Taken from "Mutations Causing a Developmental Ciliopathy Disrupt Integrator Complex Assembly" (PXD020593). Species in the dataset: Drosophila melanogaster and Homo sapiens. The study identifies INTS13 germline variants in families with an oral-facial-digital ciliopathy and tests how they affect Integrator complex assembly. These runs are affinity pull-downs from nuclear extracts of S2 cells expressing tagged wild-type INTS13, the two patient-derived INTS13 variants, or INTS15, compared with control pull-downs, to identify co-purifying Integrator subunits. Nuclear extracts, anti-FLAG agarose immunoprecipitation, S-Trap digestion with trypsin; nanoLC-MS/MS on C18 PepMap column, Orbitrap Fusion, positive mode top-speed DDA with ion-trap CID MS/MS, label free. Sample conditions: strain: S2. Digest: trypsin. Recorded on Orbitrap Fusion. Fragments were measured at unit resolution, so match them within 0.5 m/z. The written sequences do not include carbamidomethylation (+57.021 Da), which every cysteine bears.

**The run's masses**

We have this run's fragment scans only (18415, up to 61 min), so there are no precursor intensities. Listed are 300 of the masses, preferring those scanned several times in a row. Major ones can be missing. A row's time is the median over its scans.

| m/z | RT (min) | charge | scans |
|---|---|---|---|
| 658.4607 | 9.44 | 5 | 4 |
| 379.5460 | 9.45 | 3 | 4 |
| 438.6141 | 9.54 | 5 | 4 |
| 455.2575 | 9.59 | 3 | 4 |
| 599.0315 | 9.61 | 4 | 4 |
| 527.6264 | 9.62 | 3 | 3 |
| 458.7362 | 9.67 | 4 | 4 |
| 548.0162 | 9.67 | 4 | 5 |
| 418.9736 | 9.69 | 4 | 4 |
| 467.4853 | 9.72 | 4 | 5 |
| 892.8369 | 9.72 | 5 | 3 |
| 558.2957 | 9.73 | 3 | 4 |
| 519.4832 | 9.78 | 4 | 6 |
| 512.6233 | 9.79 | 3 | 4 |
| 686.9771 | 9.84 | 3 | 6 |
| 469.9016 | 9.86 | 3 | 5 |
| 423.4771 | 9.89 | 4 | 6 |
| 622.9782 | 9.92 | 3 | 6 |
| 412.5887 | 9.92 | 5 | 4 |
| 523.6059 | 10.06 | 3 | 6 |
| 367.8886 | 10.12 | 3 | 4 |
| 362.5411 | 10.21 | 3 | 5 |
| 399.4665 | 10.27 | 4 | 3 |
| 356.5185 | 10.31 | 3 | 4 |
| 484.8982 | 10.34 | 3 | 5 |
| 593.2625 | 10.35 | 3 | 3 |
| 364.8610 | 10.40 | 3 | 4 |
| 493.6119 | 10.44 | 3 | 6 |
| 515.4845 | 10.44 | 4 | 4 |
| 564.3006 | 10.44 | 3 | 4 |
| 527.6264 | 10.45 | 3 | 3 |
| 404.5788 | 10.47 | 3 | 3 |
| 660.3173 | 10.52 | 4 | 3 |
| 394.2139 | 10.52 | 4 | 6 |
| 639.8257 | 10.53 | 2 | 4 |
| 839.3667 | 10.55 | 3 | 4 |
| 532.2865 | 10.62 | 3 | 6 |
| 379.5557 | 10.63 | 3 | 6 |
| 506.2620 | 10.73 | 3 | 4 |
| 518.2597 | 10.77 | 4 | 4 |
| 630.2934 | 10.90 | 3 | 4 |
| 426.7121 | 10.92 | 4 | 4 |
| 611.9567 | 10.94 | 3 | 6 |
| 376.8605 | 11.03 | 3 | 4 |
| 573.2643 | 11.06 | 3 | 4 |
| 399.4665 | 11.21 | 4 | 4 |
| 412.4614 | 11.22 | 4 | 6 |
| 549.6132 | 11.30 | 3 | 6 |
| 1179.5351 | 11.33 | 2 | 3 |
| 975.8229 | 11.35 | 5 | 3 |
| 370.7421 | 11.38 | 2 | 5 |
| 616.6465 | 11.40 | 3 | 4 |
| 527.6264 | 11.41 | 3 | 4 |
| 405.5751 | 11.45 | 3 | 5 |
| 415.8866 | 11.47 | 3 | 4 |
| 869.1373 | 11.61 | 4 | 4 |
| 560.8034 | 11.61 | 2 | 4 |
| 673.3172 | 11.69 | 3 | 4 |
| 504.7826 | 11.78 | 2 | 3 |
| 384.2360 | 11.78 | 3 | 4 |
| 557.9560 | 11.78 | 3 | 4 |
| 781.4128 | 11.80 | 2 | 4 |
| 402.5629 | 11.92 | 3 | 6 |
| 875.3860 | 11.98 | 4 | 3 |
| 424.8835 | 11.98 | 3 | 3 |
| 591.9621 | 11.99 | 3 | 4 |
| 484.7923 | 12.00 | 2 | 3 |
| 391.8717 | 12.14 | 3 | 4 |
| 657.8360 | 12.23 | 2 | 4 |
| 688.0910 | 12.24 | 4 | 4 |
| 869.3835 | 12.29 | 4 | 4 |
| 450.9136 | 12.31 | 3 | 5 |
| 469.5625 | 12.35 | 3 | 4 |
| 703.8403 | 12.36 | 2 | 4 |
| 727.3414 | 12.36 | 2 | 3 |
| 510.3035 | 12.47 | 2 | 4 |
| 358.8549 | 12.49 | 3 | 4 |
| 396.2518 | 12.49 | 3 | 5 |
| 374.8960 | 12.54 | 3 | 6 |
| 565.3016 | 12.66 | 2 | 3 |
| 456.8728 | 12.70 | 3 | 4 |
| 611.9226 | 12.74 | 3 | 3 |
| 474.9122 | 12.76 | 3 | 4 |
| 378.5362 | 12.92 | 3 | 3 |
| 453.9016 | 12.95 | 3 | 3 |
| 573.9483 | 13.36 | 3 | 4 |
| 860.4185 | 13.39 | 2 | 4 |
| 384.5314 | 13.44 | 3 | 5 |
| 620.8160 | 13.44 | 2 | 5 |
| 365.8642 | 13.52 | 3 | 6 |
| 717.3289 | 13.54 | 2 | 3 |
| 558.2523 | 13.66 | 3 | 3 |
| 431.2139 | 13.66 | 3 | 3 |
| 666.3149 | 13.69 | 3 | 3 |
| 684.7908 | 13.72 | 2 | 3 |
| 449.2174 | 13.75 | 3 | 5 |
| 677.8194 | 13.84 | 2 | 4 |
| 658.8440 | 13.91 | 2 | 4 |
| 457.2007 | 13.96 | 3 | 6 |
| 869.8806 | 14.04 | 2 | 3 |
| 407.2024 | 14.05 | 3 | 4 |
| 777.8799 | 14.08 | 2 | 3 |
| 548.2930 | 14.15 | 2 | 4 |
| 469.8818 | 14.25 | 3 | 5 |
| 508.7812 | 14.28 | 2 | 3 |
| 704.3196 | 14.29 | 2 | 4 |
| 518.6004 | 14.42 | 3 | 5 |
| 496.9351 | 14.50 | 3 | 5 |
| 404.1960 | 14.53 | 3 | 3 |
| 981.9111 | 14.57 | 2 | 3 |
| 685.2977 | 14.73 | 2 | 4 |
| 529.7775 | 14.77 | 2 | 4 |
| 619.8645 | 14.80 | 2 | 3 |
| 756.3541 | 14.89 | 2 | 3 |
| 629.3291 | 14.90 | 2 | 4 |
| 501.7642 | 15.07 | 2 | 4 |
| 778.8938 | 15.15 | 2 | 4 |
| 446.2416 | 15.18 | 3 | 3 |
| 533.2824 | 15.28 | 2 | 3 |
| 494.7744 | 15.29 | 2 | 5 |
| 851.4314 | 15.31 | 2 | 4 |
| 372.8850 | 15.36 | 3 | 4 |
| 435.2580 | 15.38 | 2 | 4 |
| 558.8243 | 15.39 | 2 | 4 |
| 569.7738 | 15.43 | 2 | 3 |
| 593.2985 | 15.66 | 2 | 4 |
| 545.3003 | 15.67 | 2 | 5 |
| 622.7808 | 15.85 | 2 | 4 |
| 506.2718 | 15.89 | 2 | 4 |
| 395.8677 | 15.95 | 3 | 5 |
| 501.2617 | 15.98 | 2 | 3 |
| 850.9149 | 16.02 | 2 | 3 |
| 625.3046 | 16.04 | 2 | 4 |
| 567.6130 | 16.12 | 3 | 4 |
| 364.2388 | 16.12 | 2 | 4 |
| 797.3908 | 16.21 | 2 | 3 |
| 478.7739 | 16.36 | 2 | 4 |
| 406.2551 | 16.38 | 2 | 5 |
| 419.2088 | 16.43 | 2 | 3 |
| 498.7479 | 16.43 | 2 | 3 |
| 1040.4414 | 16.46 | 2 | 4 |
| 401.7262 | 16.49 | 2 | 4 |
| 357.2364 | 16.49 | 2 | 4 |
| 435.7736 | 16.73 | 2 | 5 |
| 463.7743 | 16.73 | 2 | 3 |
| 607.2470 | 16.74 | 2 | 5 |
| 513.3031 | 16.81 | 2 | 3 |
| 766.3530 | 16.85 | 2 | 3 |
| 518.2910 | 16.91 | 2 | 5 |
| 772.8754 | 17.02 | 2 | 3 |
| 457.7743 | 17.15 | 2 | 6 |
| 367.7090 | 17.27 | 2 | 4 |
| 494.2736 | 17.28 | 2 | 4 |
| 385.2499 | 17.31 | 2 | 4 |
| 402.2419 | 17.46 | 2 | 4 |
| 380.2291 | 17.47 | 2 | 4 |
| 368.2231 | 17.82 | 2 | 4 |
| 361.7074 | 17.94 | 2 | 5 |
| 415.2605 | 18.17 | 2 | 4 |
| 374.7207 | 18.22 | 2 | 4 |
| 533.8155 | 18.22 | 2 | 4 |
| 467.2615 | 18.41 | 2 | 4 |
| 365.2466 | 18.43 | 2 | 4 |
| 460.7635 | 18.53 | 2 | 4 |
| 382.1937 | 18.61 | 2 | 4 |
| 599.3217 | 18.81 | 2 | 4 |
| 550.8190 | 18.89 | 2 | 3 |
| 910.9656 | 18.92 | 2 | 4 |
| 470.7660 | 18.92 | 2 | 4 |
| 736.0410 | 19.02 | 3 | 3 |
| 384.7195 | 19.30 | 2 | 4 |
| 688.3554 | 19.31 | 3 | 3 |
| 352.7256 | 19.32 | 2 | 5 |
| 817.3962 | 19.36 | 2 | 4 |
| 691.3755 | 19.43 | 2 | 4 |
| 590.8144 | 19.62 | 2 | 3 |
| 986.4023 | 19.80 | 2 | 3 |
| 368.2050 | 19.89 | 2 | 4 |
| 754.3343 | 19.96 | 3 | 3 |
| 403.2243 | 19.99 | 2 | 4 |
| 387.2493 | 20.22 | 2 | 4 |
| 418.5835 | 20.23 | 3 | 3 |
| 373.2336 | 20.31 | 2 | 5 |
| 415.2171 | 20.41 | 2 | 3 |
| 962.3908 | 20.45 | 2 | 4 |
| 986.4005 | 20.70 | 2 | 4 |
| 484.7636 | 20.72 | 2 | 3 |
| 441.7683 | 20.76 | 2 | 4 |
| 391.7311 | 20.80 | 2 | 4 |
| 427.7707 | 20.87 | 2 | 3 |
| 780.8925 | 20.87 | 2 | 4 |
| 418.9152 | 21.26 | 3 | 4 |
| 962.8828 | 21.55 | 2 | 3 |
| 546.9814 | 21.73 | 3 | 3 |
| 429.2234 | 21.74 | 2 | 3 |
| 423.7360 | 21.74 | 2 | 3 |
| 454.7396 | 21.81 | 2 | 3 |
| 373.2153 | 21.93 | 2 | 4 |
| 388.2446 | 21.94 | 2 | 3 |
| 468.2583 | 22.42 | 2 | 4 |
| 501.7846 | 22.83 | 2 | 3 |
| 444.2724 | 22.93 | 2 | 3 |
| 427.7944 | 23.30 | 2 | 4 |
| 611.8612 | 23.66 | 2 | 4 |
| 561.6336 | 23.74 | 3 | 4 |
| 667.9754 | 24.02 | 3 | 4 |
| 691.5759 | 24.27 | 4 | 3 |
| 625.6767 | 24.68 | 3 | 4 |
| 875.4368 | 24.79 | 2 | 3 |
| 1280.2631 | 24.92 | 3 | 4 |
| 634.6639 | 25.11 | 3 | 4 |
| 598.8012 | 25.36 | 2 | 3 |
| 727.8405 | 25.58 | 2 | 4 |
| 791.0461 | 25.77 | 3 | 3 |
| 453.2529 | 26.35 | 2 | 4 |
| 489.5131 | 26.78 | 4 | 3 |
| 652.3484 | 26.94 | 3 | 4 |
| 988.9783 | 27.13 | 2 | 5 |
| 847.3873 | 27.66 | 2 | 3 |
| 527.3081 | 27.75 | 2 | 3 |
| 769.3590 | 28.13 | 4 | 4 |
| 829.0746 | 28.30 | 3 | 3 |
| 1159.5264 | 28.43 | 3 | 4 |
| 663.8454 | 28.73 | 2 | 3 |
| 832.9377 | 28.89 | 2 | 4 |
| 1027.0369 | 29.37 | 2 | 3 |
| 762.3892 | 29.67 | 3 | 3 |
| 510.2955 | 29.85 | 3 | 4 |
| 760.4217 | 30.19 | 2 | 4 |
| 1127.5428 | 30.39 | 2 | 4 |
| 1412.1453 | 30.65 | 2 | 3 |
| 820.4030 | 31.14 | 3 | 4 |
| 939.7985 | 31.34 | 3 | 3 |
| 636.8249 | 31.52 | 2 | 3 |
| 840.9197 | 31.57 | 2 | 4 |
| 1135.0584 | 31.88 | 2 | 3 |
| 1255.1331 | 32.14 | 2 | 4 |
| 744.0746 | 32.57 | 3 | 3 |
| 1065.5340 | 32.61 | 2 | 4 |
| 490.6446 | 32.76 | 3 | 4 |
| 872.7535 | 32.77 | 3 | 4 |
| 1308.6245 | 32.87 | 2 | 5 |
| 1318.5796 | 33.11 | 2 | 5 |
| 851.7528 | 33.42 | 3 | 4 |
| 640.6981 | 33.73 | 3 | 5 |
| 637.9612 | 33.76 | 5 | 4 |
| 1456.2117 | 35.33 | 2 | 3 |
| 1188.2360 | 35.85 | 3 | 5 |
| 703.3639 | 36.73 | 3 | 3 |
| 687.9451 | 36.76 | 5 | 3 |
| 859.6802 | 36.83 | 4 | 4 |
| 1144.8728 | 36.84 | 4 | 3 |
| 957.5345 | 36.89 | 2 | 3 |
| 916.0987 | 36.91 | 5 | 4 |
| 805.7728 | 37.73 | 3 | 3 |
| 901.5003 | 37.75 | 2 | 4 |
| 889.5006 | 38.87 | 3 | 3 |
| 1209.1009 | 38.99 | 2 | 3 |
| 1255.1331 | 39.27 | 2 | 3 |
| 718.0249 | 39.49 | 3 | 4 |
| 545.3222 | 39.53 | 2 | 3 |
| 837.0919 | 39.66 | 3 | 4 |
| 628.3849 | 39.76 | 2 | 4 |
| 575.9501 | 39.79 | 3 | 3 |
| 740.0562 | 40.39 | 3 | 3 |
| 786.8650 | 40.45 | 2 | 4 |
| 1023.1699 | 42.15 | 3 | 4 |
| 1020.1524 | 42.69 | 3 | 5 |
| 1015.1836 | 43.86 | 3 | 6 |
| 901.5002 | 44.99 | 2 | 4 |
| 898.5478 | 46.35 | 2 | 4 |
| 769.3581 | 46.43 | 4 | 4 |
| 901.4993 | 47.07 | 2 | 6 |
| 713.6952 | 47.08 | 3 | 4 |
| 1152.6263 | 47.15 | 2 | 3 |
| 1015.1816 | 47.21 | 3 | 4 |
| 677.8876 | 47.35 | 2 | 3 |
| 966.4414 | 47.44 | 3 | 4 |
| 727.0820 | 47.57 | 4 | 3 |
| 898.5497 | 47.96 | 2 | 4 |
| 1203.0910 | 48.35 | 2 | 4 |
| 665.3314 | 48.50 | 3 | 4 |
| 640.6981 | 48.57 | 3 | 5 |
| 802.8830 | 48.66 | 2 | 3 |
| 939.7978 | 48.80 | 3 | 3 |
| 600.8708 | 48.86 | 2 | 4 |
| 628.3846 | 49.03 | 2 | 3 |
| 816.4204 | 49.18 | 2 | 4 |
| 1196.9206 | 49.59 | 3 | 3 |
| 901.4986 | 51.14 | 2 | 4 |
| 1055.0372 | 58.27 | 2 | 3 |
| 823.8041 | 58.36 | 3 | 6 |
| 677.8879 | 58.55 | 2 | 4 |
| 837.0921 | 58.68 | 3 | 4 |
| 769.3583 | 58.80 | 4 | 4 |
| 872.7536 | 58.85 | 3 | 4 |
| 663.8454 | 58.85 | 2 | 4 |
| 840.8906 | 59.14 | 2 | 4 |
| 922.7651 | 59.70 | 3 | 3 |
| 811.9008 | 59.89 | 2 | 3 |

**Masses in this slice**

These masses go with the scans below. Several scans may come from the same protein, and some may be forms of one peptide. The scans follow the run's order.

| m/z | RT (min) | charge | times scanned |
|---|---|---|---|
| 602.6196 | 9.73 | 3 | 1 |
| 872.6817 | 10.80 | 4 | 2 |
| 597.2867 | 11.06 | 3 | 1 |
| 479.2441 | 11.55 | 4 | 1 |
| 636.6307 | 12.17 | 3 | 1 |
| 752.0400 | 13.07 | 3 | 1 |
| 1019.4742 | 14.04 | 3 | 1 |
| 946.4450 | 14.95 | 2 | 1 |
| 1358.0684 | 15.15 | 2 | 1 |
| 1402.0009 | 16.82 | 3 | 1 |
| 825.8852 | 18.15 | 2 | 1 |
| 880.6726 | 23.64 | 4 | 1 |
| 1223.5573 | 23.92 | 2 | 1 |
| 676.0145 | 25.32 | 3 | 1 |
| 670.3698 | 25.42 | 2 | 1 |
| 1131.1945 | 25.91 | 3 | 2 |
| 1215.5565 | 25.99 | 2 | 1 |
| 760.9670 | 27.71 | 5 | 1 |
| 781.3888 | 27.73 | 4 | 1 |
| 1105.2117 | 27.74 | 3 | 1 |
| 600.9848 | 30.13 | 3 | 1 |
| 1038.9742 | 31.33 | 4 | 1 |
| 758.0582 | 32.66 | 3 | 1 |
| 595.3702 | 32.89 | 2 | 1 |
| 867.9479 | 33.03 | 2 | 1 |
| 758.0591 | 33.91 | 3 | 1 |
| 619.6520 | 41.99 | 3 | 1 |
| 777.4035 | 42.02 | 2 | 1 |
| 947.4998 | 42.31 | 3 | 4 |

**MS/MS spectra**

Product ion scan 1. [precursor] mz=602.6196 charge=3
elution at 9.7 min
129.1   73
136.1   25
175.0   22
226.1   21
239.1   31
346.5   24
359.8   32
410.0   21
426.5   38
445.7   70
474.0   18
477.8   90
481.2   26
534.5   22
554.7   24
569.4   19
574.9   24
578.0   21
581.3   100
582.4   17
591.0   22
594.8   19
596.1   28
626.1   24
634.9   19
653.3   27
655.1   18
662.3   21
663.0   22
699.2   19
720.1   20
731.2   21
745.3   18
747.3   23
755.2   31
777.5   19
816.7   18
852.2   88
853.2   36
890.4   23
ID: VRPKPGM(ox)GDPEQCYR
Certainty: secure
Peak identities: 129.1 b2++; 136.1 imm Y; 175.0 y1; 426.5 y6++; 477.8 b9++; 481.2 b4; 591.0 b11++; 626.1 y4; 663.0 y11++; 755.2 y5; 816.7 b14++; 852.2 y6; 853.2 y6 isotope

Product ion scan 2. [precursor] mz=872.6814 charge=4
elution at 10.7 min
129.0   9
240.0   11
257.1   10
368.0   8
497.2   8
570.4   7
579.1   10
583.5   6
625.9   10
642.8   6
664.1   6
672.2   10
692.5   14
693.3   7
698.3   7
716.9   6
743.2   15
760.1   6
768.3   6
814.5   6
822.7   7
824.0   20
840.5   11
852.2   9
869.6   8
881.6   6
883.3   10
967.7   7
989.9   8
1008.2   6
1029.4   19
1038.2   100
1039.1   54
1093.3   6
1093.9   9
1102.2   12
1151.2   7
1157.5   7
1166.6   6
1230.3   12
ID: N(deam)GDKQQAGTQQQQPSQVQQQQAAQQQQPKPR
Certainty: favoured
Peak identities: 497.2 y4; 579.1 b11++; 672.2 b6; 692.5 y18+++; 743.2 b7; 768.3 y13++; 883.3 b9-H2O; 967.7 b18-H2O++; 989.9 y17++; 1029.4 b10; 1038.2 y18++; 1102.2 y19++; 1166.6 y20++; 1230.3 y21++

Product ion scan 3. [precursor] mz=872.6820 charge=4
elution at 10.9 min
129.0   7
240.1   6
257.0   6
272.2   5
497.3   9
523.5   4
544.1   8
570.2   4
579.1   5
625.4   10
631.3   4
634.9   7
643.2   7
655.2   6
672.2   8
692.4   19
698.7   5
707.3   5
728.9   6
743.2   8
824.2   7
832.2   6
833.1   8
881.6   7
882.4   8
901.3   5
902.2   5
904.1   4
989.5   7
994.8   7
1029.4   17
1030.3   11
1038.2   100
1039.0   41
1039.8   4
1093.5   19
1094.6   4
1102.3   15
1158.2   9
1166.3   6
ID: N(deam)GDKQQAGTQQQQPSQVQQQQAAQQQQPKPR
Certainty: probable
Lower-ranked matches: NGDKQ(deam)QAGTQQQQPSQVQQQQAAQQQQPKPR - outside chance
Peak identities (best match): 272.2 y2; 497.3 y4; 544.1 b5; 625.4 y5; 643.2 b12++; 655.2 b6-NH3; 672.2 b6; 692.4 y18+++; 707.3 b13++; 743.2 b7; 881.6 y7; 882.4 y15++; 901.3 b9; 989.5 y17++; 1029.4 b10; 1030.3 b10 isotope; 1038.2 y18++; 1093.5 y19-NH3++ or y19-H2O++; 1102.3 y19++; 1166.3 y20++

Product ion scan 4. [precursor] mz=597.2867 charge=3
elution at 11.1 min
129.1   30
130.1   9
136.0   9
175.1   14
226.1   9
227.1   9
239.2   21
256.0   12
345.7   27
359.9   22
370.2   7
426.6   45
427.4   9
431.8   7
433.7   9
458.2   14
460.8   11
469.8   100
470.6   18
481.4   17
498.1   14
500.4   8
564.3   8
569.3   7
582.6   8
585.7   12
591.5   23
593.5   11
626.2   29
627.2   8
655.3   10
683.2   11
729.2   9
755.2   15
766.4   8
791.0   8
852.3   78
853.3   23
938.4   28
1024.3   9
Relative to scan 1, this peptide measures about 16.00 Da lighter. Shared peaks include that scan's b4, y1, y4, y5, y6 and y6++. Moved by the same mass, divided by the ion's charge: that scan's b9++ to 469.8, b11++ to 582.6, y11++ to 655.3.
ID: VRPKPGMGDPEQCYR
Certainty: secure
Peak identities: 136.0 imm Y; 175.1 y1; 239.2 b2-NH3; 256.0 b2; 426.6 y6++; 431.8 b12+++; 460.8 b9-H2O++; 469.8 b9++; 481.4 b4; 498.1 y3; 564.3 y14+++; 569.3 y9-H2O++; 582.6 b11++; 591.5 parent-H2O+++; 626.2 y4; 627.2 y4 isotope; 655.3 y11++; 755.2 y5; 766.4 b7; 852.3 y6; 853.3 y6 isotope; 938.4 b9; 1024.3 y8

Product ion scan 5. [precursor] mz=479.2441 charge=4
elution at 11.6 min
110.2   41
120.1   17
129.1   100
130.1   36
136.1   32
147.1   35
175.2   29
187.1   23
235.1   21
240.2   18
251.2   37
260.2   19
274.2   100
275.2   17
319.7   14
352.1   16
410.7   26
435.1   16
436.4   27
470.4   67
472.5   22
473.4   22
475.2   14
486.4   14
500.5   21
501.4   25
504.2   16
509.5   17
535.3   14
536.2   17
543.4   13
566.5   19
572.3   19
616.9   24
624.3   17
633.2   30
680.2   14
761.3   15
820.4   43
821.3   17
ID: LHTTTQTLEQKEDDVR
Certainty: secure
Peak identities: 110.2 imm H; 175.2 y1; 251.2 b2; 274.2 y2; 352.1 b3; 435.1 b4-H2O; 504.2 y4; 509.5 b13+++ or y8++; 536.2 b5-H2O; 566.5 y9++; 616.9 y10++; 633.2 y5; 761.3 y6

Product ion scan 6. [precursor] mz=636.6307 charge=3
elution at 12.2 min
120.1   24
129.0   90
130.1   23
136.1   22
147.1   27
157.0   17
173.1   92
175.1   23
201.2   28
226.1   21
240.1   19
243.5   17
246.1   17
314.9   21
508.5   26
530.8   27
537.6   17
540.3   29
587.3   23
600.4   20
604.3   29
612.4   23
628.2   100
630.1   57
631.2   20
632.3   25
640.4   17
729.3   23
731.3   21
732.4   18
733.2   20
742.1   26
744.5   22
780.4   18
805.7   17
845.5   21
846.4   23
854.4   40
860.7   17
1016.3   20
ID: SINSDDKSNAM(ox)TPLENR
Certainty: probable
Peak identities: 157.0 y1-H2O; 173.1 a2; 175.1 y1; 201.2 b2; 314.9 y5++ or b3; 628.2 y5; 729.3 y6; 845.5 y15-H2O++; 854.4 y15++

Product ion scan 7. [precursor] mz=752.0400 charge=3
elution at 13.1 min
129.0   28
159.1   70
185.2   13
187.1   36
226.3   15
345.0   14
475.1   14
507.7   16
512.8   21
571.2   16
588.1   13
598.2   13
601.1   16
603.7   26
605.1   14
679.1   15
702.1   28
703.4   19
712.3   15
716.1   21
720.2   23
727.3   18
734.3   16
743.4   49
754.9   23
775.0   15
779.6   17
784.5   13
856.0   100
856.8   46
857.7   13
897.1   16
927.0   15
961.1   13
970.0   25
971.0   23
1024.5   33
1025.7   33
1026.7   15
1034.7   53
ID: SVEGGNPSSSIGSAPNTPQSRPK
Certainty: probable
Peak identities: 129.0 y1-H2O; 159.1 a2; 187.1 b2; 512.8 y9++; 571.2 y17+++ or b13-H2O++; 598.2 y5-NH3; 712.3 y6; 856.0 y17++; 961.1 y20-H2O++; 970.0 y20++; 1024.5 y9; 1034.7 y21++

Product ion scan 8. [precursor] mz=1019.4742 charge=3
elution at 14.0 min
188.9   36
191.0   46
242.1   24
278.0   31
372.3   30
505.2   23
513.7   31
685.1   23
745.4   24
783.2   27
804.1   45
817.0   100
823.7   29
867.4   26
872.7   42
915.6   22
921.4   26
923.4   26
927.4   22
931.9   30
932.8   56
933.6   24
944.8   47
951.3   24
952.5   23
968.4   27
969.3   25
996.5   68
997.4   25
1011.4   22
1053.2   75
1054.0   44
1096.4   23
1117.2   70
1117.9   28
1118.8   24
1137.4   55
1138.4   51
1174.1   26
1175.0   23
ID: KPNGPGGGSEQQPEKN(deam)GAQELQNTTTESTA
Certainty: uncertain
Lower-ranked matches: KPN(deam)GPGGGSEQQPEKNGAQELQNTTTESTA - outside chance; KPNGPGGGSEQQPEKNGAQ(deam)ELQNTTTESTA - outside chance
Peak identities (best match): 191.0 y2; 278.0 y3; 505.2 b11++; 804.1 b16++; 817.0 b24+++; 823.7 b17-NH3++ or b17-H2O++; 923.4 b19-NH3++ or b19-H2O++; 927.4 b27+++; 931.9 b19++; 996.5 b20++; 1053.2 b21++; 1117.2 b22++; 1137.4 b12; 1174.1 b23++

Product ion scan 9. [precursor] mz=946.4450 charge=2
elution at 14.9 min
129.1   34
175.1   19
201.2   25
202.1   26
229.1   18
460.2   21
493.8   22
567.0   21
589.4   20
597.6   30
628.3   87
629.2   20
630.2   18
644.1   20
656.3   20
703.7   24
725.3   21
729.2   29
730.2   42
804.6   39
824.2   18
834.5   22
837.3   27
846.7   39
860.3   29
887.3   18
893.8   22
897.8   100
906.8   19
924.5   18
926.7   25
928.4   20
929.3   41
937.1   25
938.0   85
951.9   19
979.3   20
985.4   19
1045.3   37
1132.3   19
Against scan 6, the neutral mass is about 15.99 Da lighter. The peaks in common include scan 6's b2, y1, y5 and y6. Shifted by that mass, divided by the ion's charge: that scan's y15++ to 846.7.
ID: SINSDDKSNAMTPLENR
Certainty: probable
Peak identities: 175.1 y1; 201.2 b2; 567.0 y10++; 628.3 y5; 629.2 y5 isotope; 729.2 y6; 846.7 y15++; 860.3 y7; 1045.3 y9; 1132.3 y10

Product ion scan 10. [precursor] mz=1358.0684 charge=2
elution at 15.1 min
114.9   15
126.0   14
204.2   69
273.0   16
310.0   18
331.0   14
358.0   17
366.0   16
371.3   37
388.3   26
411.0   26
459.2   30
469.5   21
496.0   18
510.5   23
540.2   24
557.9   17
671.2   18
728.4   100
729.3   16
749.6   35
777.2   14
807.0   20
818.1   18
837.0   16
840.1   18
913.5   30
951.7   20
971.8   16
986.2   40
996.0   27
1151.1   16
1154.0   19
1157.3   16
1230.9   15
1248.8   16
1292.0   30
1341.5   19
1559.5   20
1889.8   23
ID: unassigned

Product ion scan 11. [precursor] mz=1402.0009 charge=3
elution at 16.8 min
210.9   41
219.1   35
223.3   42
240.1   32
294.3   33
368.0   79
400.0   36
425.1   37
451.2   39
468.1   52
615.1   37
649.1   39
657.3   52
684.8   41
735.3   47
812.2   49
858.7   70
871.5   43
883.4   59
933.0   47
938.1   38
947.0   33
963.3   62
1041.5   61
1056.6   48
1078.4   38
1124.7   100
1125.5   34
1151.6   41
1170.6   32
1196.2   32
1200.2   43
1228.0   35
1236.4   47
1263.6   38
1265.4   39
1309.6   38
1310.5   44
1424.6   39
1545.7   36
ID: RKDGEVEGEDAESSAQQQQQQAAPIVDGQPQQQVQSGPR
Certainty: uncertain
Peak identities: 400.0 b3; 871.5 b8; 1124.7 y10; 1125.5 y10 isotope; 1236.4 b23++; 1309.6 y12; 1424.6 y13; 1545.7 y29++

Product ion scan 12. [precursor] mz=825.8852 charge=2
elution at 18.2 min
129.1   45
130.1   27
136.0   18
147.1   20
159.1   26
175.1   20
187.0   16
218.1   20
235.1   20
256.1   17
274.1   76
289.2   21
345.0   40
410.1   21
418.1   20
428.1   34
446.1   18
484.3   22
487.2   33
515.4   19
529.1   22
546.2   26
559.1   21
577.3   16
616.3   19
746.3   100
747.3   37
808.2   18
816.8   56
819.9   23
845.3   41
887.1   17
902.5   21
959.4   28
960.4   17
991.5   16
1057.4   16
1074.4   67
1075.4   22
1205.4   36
ID: TGDATMDNVSLQEAAK
Certainty: secure
Peak identities: 129.1 y1-H2O; 147.1 y1; 159.1 b2; 218.1 y2; 256.1 b3-H2O; 274.1 b3; 289.2 y3; 345.0 b4; 418.1 y4 or a5; 428.1 b5-H2O; 446.1 b5; 546.2 y5; 559.1 b6-H2O; 577.3 b6; 746.3 y7; 747.3 y7 isotope; 816.8 parent-H2O++; 845.3 y8; 959.4 y9; 960.4 y9 isotope; 1057.4 y10-NH3; 1074.4 y10; 1075.4 y10 isotope; 1205.4 y11

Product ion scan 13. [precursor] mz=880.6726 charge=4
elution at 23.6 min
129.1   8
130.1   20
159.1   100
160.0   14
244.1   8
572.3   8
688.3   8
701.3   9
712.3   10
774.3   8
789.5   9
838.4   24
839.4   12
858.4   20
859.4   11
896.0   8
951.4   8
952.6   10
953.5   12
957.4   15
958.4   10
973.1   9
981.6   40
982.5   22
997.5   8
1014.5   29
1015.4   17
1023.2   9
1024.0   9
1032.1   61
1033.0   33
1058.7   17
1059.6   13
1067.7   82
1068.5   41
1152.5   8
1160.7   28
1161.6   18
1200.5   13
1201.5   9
ID: KVNSNESVVGWWATGNDVTNHSSVIHEYYAR
Certainty: probable
Peak identities: 159.1 imm W; 572.3 y4; 688.3 y18+++; 701.3 y5; 712.3 y19+++; 774.3 y20+++; 838.4 y6; 839.4 y6 isotope; 858.4 b8; 859.4 b8 isotope; 896.0 y15++; 951.4 y7; 957.4 b9; 958.4 b9 isotope; 981.6 y17++; 997.5 b10-NH3; 1014.5 b10; 1015.4 b10 isotope; 1023.2 b19++ or y18-H2O++; 1032.1 y18++; 1058.7 y19-H2O++; 1067.7 y19++; 1160.7 y20++; 1200.5 b11; 1201.5 b11 isotope

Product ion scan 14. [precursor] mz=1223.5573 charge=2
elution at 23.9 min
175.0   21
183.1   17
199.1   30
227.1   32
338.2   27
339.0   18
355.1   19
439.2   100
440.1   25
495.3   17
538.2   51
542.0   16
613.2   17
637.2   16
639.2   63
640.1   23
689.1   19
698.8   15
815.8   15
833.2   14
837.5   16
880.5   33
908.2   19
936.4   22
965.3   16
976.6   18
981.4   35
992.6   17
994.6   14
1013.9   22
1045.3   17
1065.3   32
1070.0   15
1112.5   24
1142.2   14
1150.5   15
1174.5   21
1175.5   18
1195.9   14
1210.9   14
ID: LIEAEDNM(ox)NCQMTQITVTYR
Certainty: probable
Peak identities: 175.0 y1; 199.1 a2; 227.1 b2; 338.2 b3-H2O or y2; 439.2 y3; 440.1 y3 isotope; 538.2 y4; 639.2 y5; 640.1 y5 isotope; 880.5 y7; 981.4 y8; 1112.5 y9

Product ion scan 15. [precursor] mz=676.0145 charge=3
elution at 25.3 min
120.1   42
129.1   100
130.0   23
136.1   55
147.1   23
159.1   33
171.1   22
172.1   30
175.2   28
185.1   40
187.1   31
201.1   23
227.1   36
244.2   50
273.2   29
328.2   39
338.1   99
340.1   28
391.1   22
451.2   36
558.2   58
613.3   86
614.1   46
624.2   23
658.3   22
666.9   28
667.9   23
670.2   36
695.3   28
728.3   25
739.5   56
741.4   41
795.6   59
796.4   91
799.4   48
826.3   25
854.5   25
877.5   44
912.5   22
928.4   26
ID: no confident match

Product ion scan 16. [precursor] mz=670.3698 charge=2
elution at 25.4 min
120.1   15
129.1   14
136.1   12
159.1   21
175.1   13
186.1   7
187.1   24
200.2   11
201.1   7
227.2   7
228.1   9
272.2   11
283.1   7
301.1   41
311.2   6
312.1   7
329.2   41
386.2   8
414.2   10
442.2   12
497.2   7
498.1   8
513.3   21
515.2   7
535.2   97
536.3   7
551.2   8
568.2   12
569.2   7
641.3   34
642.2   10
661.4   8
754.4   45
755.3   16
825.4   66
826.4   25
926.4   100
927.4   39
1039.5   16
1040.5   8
ID: DANLTALQAIGPR
Certainty: secure
Peak identities: 159.1 a2; 175.1 y1; 187.1 b2; 272.2 y2; 283.1 b3-H2O; 301.1 b3; 311.2 y3-H2O; 312.1 y3-NH3; 329.2 y3; 386.2 a4; 414.2 b4; 442.2 y4; 497.2 b5-H2O; 498.1 b5-NH3; 513.3 y5; 515.2 b5; 568.2 b6-H2O; 641.3 y6; 642.2 y6 isotope; 661.4 parent-H2O++; 754.4 y7; 755.3 y7 isotope; 825.4 y8; 826.4 y8 isotope; 926.4 y9; 927.4 y9 isotope; 1039.5 y10

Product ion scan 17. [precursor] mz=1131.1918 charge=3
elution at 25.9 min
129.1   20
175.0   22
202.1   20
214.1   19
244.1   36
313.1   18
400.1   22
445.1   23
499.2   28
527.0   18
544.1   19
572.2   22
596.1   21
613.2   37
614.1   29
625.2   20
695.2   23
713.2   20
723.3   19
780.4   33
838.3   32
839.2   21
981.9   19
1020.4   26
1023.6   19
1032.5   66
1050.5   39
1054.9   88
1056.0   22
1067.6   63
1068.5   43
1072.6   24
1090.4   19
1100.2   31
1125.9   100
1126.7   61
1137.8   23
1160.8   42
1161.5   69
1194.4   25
Relative to scan 13, this peptide measures about 128.11 Da lighter. Shared peaks include that scan's y4, y6, y17++, y18++, y19++ and y20++. Moved by the same mass: that scan's b11 to 1072.6 (b10 here).
ID: VNSNESVVGWWATGNDVTNHSSVIHEYYAR
Certainty: probable
Peak identities: 175.0 y1; 214.1 b2; 544.1 b5; 572.2 y4; 613.2 b6-H2O or y10++; 713.2 b7-NH3; 838.3 y6; 839.2 y6 isotope; 981.9 y17++; 1032.5 y18++; 1050.5 y8; 1067.6 y19++; 1072.6 b10; 1160.8 y20++

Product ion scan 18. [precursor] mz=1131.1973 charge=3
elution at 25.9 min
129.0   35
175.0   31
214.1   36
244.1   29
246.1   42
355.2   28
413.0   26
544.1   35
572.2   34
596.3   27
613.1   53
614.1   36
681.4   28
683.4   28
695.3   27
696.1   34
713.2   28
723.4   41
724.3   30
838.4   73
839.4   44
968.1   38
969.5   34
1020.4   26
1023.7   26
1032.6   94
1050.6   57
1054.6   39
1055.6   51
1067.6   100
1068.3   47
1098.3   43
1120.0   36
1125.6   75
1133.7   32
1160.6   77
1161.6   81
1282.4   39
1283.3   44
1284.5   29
Same precursor as scan 17 and at about the same time. Recurring here: that scan's b2, b5, y1, y4, y6, y8, y19++ and y20++.
ID: VNSNESVVGWWATGNDVTNHSSVIHEYYAR
Certainty: probable
Peak identities: 175.0 y1; 214.1 b2; 246.1 y2; 544.1 b5; 572.2 y4; 681.4 y11++; 683.4 y5-H2O; 713.2 b7-NH3; 838.4 y6; 839.4 y6 isotope; 1023.7 y18-NH3++; 1050.6 y8; 1067.6 y19++; 1098.3 y29+++; 1160.6 y20++; 1282.4 y22++

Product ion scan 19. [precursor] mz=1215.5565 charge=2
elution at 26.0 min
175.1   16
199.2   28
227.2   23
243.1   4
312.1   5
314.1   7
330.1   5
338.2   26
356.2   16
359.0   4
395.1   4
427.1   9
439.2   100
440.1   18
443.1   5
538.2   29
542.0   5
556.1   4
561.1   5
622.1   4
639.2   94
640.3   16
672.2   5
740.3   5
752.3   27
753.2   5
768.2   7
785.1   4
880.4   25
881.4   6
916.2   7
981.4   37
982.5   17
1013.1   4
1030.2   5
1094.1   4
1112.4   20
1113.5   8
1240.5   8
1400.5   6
Compared with scan 14, this peptide measures about 16.00 Da lighter. The peaks in common include scan 14's b2, y1, y3, y5, y7, y8 and y9.
ID: LIEAEDNMNCQMTQITVTYR
Certainty: secure
Peak identities: 175.1 y1; 199.2 a2; 227.2 b2; 338.2 y2 or b3-H2O; 356.2 b3; 427.1 b4; 439.2 y3; 440.1 y3 isotope; 538.2 y4 or b5-H2O; 556.1 b5; 622.1 y5-NH3; 639.2 y5; 640.3 y5 isotope; 752.3 y6; 753.2 y6 isotope; 768.2 b7-NH3; 785.1 b7; 880.4 y7; 881.4 y7 isotope; 916.2 b8; 981.4 y8; 982.5 y8 isotope; 1013.1 b9-NH3; 1030.2 b9; 1112.4 y9; 1113.5 y9 isotope; 1240.5 y10; 1400.5 y11

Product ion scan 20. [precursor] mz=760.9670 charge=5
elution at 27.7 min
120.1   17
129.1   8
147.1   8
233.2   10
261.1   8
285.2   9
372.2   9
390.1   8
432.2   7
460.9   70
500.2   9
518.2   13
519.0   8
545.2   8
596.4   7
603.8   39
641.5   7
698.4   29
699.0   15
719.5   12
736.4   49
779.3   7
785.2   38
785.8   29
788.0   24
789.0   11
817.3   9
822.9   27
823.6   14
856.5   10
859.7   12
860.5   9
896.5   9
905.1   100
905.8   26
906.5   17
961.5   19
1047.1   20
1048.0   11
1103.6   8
ID: SSNTQQFGDNQQLFLGNIPHHASEDDLREIFSR
Certainty: probable
Peak identities: 120.1 imm F; 147.1 a2; 261.1 a3; 372.2 b4-H2O; 390.1 b4; 460.9 y7++; 500.2 b5-H2O; 518.2 b5; 641.5 y16+++; 698.4 y18+++; 719.5 y12++; 736.4 y19+++; 785.2 y20+++; 788.0 y13++; 822.9 y21+++; 856.5 y14++; 905.1 y15++; 961.5 y16++ or b26+++; 1047.1 y18++; 1103.6 y19++

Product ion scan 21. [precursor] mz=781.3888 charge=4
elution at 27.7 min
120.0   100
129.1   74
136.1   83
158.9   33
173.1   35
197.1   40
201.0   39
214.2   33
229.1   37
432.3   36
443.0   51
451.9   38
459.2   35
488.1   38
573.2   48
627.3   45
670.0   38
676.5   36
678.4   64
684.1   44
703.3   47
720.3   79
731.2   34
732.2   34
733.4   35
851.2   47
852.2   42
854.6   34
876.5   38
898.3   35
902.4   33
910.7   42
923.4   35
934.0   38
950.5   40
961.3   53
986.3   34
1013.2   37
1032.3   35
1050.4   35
ID: QLLDLIHSVPHM(ox)THEQFTQMFNANVR
Certainty: uncertain
Lower-ranked matches: QLLDLIHSVPHMTHEQFTQM(ox)FNANVR - outside chance
Peak identities (best match): 120.0 imm F; 214.2 a2; 459.2 y4; 573.2 y5; 627.3 b11++; 720.3 y6; 851.2 y7; 950.5 b24+++; 961.3 y24+++ or y8-H2O

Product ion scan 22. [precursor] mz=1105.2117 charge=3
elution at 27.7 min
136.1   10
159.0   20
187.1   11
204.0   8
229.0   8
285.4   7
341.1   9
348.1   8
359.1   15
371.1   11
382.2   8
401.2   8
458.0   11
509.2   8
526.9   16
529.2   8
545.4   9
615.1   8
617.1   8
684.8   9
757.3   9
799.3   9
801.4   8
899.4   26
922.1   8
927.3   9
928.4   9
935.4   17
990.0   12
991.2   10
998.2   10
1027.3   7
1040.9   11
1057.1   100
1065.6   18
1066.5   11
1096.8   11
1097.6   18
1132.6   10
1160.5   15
ID: SVGDGEVVEFDVVIGEKGNEAANVTGPSGEPVR
Certainty: probable
Peak identities: 159.0 a2; 187.1 b2; 341.1 b4-H2O; 359.1 b4; 371.1 y3; 617.1 b12++; 899.4 y9; 935.4 y19++; 1040.9 y21++; 1057.1 b21-H2O++

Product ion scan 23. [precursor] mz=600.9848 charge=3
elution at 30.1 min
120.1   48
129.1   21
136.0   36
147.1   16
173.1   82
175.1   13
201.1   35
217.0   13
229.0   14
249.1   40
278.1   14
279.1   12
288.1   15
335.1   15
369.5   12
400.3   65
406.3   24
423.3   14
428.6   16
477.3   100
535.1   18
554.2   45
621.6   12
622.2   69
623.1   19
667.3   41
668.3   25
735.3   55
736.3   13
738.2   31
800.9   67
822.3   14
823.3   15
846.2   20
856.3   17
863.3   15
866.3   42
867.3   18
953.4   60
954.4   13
ID: TVPPMLDLAQISEASTK
Certainty: secure
Peak identities: 129.1 y1-H2O; 147.1 y1; 173.1 a2; 201.1 b2; 335.1 y3; 406.3 y4; 423.3 y8-H2O++; 535.1 y5; 622.2 y6; 623.1 y6 isotope; 735.3 y7; 736.3 y7 isotope; 800.9 y15++; 863.3 y8

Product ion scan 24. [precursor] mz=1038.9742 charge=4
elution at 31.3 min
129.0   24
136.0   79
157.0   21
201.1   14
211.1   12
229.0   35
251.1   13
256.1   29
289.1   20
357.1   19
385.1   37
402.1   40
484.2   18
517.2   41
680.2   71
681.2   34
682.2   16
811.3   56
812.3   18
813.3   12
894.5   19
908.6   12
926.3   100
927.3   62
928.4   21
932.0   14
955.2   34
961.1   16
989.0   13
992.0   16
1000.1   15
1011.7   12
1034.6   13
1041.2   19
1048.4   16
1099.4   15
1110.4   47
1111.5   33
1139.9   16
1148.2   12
ID: GVVEVTNCFCVPHKEHDDQVEAELSYALDMYDLNR
Certainty: probable
Peak identities: 129.0 a2; 136.0 imm Y; 157.0 b2; 256.1 b3; 289.1 y2; 357.1 a4; 385.1 b4; 402.1 y3; 484.2 b5; 517.2 y4; 680.2 y5; 681.2 y5 isotope; 811.3 y6; 812.3 y6 isotope; 926.3 y7; 927.3 y7 isotope; 932.0 b24+++; 961.1 b25+++; 1034.6 parent-H2O++++; 1110.4 y9; 1111.5 y9 isotope

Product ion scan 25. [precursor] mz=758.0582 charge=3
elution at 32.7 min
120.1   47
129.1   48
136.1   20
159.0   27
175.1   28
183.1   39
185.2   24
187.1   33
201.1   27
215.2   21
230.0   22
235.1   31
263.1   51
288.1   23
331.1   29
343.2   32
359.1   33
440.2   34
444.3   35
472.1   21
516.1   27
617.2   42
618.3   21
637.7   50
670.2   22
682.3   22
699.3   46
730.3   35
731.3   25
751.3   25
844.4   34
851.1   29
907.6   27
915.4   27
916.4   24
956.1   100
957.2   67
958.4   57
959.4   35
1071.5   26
ID: FDVPINDIEKWTN(deam)NLLPSR
Certainty: favoured
Lower-ranked matches: FDVPIN(deam)DIEKWTNNLLPSR - outside chance
Peak identities (best match): 120.1 imm F; 159.0 imm W; 175.1 y1; 230.0 b4++; 235.1 a2; 263.1 b2; 359.1 y3; 472.1 y4; 637.7 y16+++; 670.2 b11-H2O++; 682.3 y6-NH3; 699.3 y6; 730.3 b12++; 844.4 b14++; 851.1 y14++; 907.6 y15++; 915.4 y8; 956.1 y16++

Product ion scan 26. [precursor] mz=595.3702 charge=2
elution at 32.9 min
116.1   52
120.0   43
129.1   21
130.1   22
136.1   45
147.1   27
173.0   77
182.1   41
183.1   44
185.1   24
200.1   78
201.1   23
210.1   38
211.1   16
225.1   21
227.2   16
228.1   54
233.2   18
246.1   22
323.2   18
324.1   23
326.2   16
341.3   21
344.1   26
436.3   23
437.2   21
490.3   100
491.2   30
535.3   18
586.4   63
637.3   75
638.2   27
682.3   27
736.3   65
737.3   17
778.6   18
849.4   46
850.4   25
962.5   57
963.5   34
ID: QVILVFPFVK
Certainty: secure
Peak identities: 120.0 imm F; 129.1 y1-H2O; 130.1 y1-NH3; 147.1 y1; 200.1 a2; 210.1 b2-H2O; 228.1 b2; 246.1 y2; 323.2 b3-H2O; 324.1 b3-NH3; 341.3 b3; 436.3 b4-H2O; 490.3 y4; 491.2 y4 isotope; 535.3 b5-H2O; 586.4 parent-H2O++; 637.3 y5; 638.2 y5 isotope; 682.3 b6-H2O; 736.3 y6; 737.3 y6 isotope; 849.4 y7; 850.4 y7 isotope; 962.5 y8; 963.5 y8 isotope

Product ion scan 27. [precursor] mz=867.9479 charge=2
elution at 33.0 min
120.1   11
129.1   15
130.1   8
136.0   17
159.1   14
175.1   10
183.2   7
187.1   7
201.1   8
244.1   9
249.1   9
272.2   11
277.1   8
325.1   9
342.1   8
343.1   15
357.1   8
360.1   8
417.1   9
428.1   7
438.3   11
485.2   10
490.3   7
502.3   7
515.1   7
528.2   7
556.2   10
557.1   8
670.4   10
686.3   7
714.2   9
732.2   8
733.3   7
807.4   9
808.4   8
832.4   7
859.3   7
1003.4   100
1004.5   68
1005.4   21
ID: EFTGPSLPVSMVFAPR
Certainty: probable
Peak identities: 120.1 imm F; 175.1 y1; 249.1 a2; 272.2 y2; 277.1 b2; 325.1 y3-H2O; 343.1 y3; 360.1 b3-H2O; 417.1 b4-H2O; 490.3 y4; 502.3 y9++; 515.1 b5-NH3; 670.4 y13-H2O++; 714.2 b7-H2O; 732.2 b7; 807.4 y7; 1003.4 y9; 1004.5 y9 isotope

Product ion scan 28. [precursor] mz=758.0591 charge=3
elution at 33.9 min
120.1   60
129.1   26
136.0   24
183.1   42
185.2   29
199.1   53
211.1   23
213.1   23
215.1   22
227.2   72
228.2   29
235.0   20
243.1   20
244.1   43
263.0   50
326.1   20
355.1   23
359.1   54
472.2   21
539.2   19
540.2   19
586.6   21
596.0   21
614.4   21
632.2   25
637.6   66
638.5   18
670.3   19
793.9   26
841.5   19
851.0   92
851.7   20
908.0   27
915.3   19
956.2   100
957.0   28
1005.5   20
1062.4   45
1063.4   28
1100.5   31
ID: FDVPIN(deam)DIEKWTNNLLPSR
Certainty: outside chance
Lower-ranked matches: FDVPINDIEKWTNN(deam)LLPSR - outside chance; FDVPINDIEKWTN(deam)NLLPSR - outside chance
Peak identities (best match): 120.1 imm F; 235.0 a2; 244.1 y2-H2O; 263.0 b2; 359.1 y3; 472.2 y4; 586.6 b10++; 637.6 y16+++; 670.3 b6-NH3 or y11-H2O++; 793.9 y13++; 851.0 y14++; 915.3 b8; 956.2 y16++; 1005.5 y17++; 1100.5 y9

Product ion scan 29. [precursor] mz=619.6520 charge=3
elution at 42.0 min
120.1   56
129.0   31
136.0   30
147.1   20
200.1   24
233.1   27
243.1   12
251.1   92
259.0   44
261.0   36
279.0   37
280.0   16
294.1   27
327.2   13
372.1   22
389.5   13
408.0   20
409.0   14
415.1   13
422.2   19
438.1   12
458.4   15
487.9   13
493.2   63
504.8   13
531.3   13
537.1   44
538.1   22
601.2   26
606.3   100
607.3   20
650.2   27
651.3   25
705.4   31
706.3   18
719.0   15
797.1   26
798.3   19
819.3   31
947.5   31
ID: DYEEIFIQNVLAQFK
Certainty: secure
Peak identities: 120.1 imm F; 129.0 y1-H2O; 136.0 imm Y; 147.1 y1; 251.1 a2; 261.0 b2-H2O; 279.0 b2; 294.1 y2; 408.0 b3; 422.2 y3; 493.2 y4; 537.1 b4; 606.3 y5; 607.3 y5 isotope; 650.2 b5; 705.4 y6; 706.3 y6 isotope; 797.1 b6; 819.3 y7; 947.5 y8

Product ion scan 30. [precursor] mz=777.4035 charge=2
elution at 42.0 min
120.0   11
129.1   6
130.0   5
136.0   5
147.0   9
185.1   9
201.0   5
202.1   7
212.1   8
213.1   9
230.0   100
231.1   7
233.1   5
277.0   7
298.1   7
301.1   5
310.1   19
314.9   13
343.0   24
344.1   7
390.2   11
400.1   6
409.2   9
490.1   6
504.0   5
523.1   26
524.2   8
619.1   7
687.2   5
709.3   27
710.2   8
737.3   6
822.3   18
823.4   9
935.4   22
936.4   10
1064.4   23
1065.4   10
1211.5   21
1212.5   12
ID: DNIFELLWNVYK
Certainty: secure
Peak identities: 120.0 imm F; 129.1 y1-H2O; 136.0 imm Y; 147.0 y1; 202.1 a2; 212.1 b2-H2O; 213.1 b2-NH3; 230.0 b2; 310.1 y2; 343.0 b3; 409.2 y3; 490.1 b4; 523.1 y4; 524.2 y4 isotope; 619.1 b5; 709.3 y5; 710.2 y5 isotope; 822.3 y6; 823.4 y6 isotope; 935.4 y7; 936.4 y7 isotope; 1064.4 y8; 1065.4 y8 isotope; 1211.5 y9; 1212.5 y9 isotope

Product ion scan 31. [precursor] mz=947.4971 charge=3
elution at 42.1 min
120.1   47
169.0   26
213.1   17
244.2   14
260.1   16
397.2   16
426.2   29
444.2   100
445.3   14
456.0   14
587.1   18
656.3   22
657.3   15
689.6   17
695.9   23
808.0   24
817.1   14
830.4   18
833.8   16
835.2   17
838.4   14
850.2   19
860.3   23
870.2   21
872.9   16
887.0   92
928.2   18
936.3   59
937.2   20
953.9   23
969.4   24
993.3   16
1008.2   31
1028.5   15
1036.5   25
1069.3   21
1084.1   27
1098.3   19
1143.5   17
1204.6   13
ID: unknown

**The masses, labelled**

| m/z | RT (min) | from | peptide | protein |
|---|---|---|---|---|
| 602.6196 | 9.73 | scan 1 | VRPKPGM(ox)GDPEQCYR | lark |
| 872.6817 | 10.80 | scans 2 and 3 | N(deam)GDKQQAGTQQQQPSQVQQQQAAQQQQPKPR (site uncertain) | Fmr1 |
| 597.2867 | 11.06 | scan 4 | VRPKPGMGDPEQCYR | lark |
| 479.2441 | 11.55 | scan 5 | LHTTTQTLEQKEDDVR | Polr1G |
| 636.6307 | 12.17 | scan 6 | SINSDDKSNAM(ox)TPLENR | Regulatory protein zeste (A0A0B4KFV4) |
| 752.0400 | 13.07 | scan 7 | SVEGGNPSSSIGSAPNTPQSRPK | Nup98-96 |
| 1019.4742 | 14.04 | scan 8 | KPNGPGGGSEQQPEKN(deam)GAQELQNTTTESTA (site uncertain) | yps |
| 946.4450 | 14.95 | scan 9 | SINSDDKSNAMTPLENR | Regulatory protein zeste (A0A0B4KFV4) |
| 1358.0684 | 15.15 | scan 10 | not assigned | - |
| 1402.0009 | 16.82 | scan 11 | RKDGEVEGEDAESSAQQQQQQAAPIVDGQPQQQVQSGPR (uncertain) | yps, if the peptide is right |
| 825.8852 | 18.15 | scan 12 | TGDATMDNVSLQEAAK | Uncharacterized protein, isoform D (E1JIH4) |
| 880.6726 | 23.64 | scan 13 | KVNSNESVVGWWATGNDVTNHSSVIHEYYAR | eIF3f1 |
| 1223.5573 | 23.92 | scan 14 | LIEAEDNM(ox)NCQMTQITVTYR | SmD3 |
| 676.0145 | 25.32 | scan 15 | not assigned | - |
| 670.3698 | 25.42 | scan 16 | DANLTALQAIGPR | Taf4 |
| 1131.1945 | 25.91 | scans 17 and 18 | VNSNESVVGWWATGNDVTNHSSVIHEYYAR | eIF3f1 |
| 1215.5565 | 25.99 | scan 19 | LIEAEDNMNCQMTQITVTYR | SmD3 |
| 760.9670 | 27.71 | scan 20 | SSNTQQFGDNQQLFLGNIPHHASEDDLREIFSR | rin |
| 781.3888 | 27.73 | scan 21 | QLLDLIHSVPHM(ox)THEQFTQMFNANVR (site uncertain) | eIF3f1 |
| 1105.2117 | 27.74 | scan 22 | SVGDGEVVEFDVVIGEKGNEAANVTGPSGEPVR | yps |
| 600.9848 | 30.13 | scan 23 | TVPPMLDLAQISEASTK | eIF3f1 |
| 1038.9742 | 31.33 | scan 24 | GVVEVTNCFCVPHKEHDDQVEAELSYALDMYDLNR | eIF3f1 |
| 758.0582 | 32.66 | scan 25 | FDVPINDIEKWTN(deam)NLLPSR (site uncertain) | RpS15Aa |
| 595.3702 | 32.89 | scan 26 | QVILVFPFVK | msps |
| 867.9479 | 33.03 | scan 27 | EFTGPSLPVSMVFAPR | Nup98-96 |
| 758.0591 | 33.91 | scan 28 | FDVPIN(deam)DIEKWTNNLLPSR (site uncertain) | RpS15Aa |
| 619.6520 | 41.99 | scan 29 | DYEEIFIQNVLAQFK | msps |
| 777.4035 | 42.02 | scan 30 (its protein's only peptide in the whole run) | DNIFELLWNVYK | sowah (rests on one peptide) |
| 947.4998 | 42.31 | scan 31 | not assigned | - |

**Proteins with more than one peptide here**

- Scans 7 and 27: 2 peptides of Nuclear pore complex protein Nup98-Nup96 (Nup98-96, Q9VCH5). These scans cover residues 699-721 and 1326-1341 of its 1960 residues.
- Scans 8 and 22: 2 peptides of LD37574p (yps, Q95RE4). These scans cover residues 105-137 and 323-352 of its 352 residues. Scan 11 may belong here too.
- Scans 13, 17, 18, 21, 23 and 24: 5 peptides of Eukaryotic translation initiation factor 3 subunit F-1 (eIF3f1, Q9VN50). These scans cover residues 43-108, 182-198 and 227-252 of its 280 residues.
- Scans 26 and 29: 2 peptides of Protein mini spindles (msps, Q9VEZ3). These scans cover residues 1302-1311 and 1638-1652 of its 2042 residues.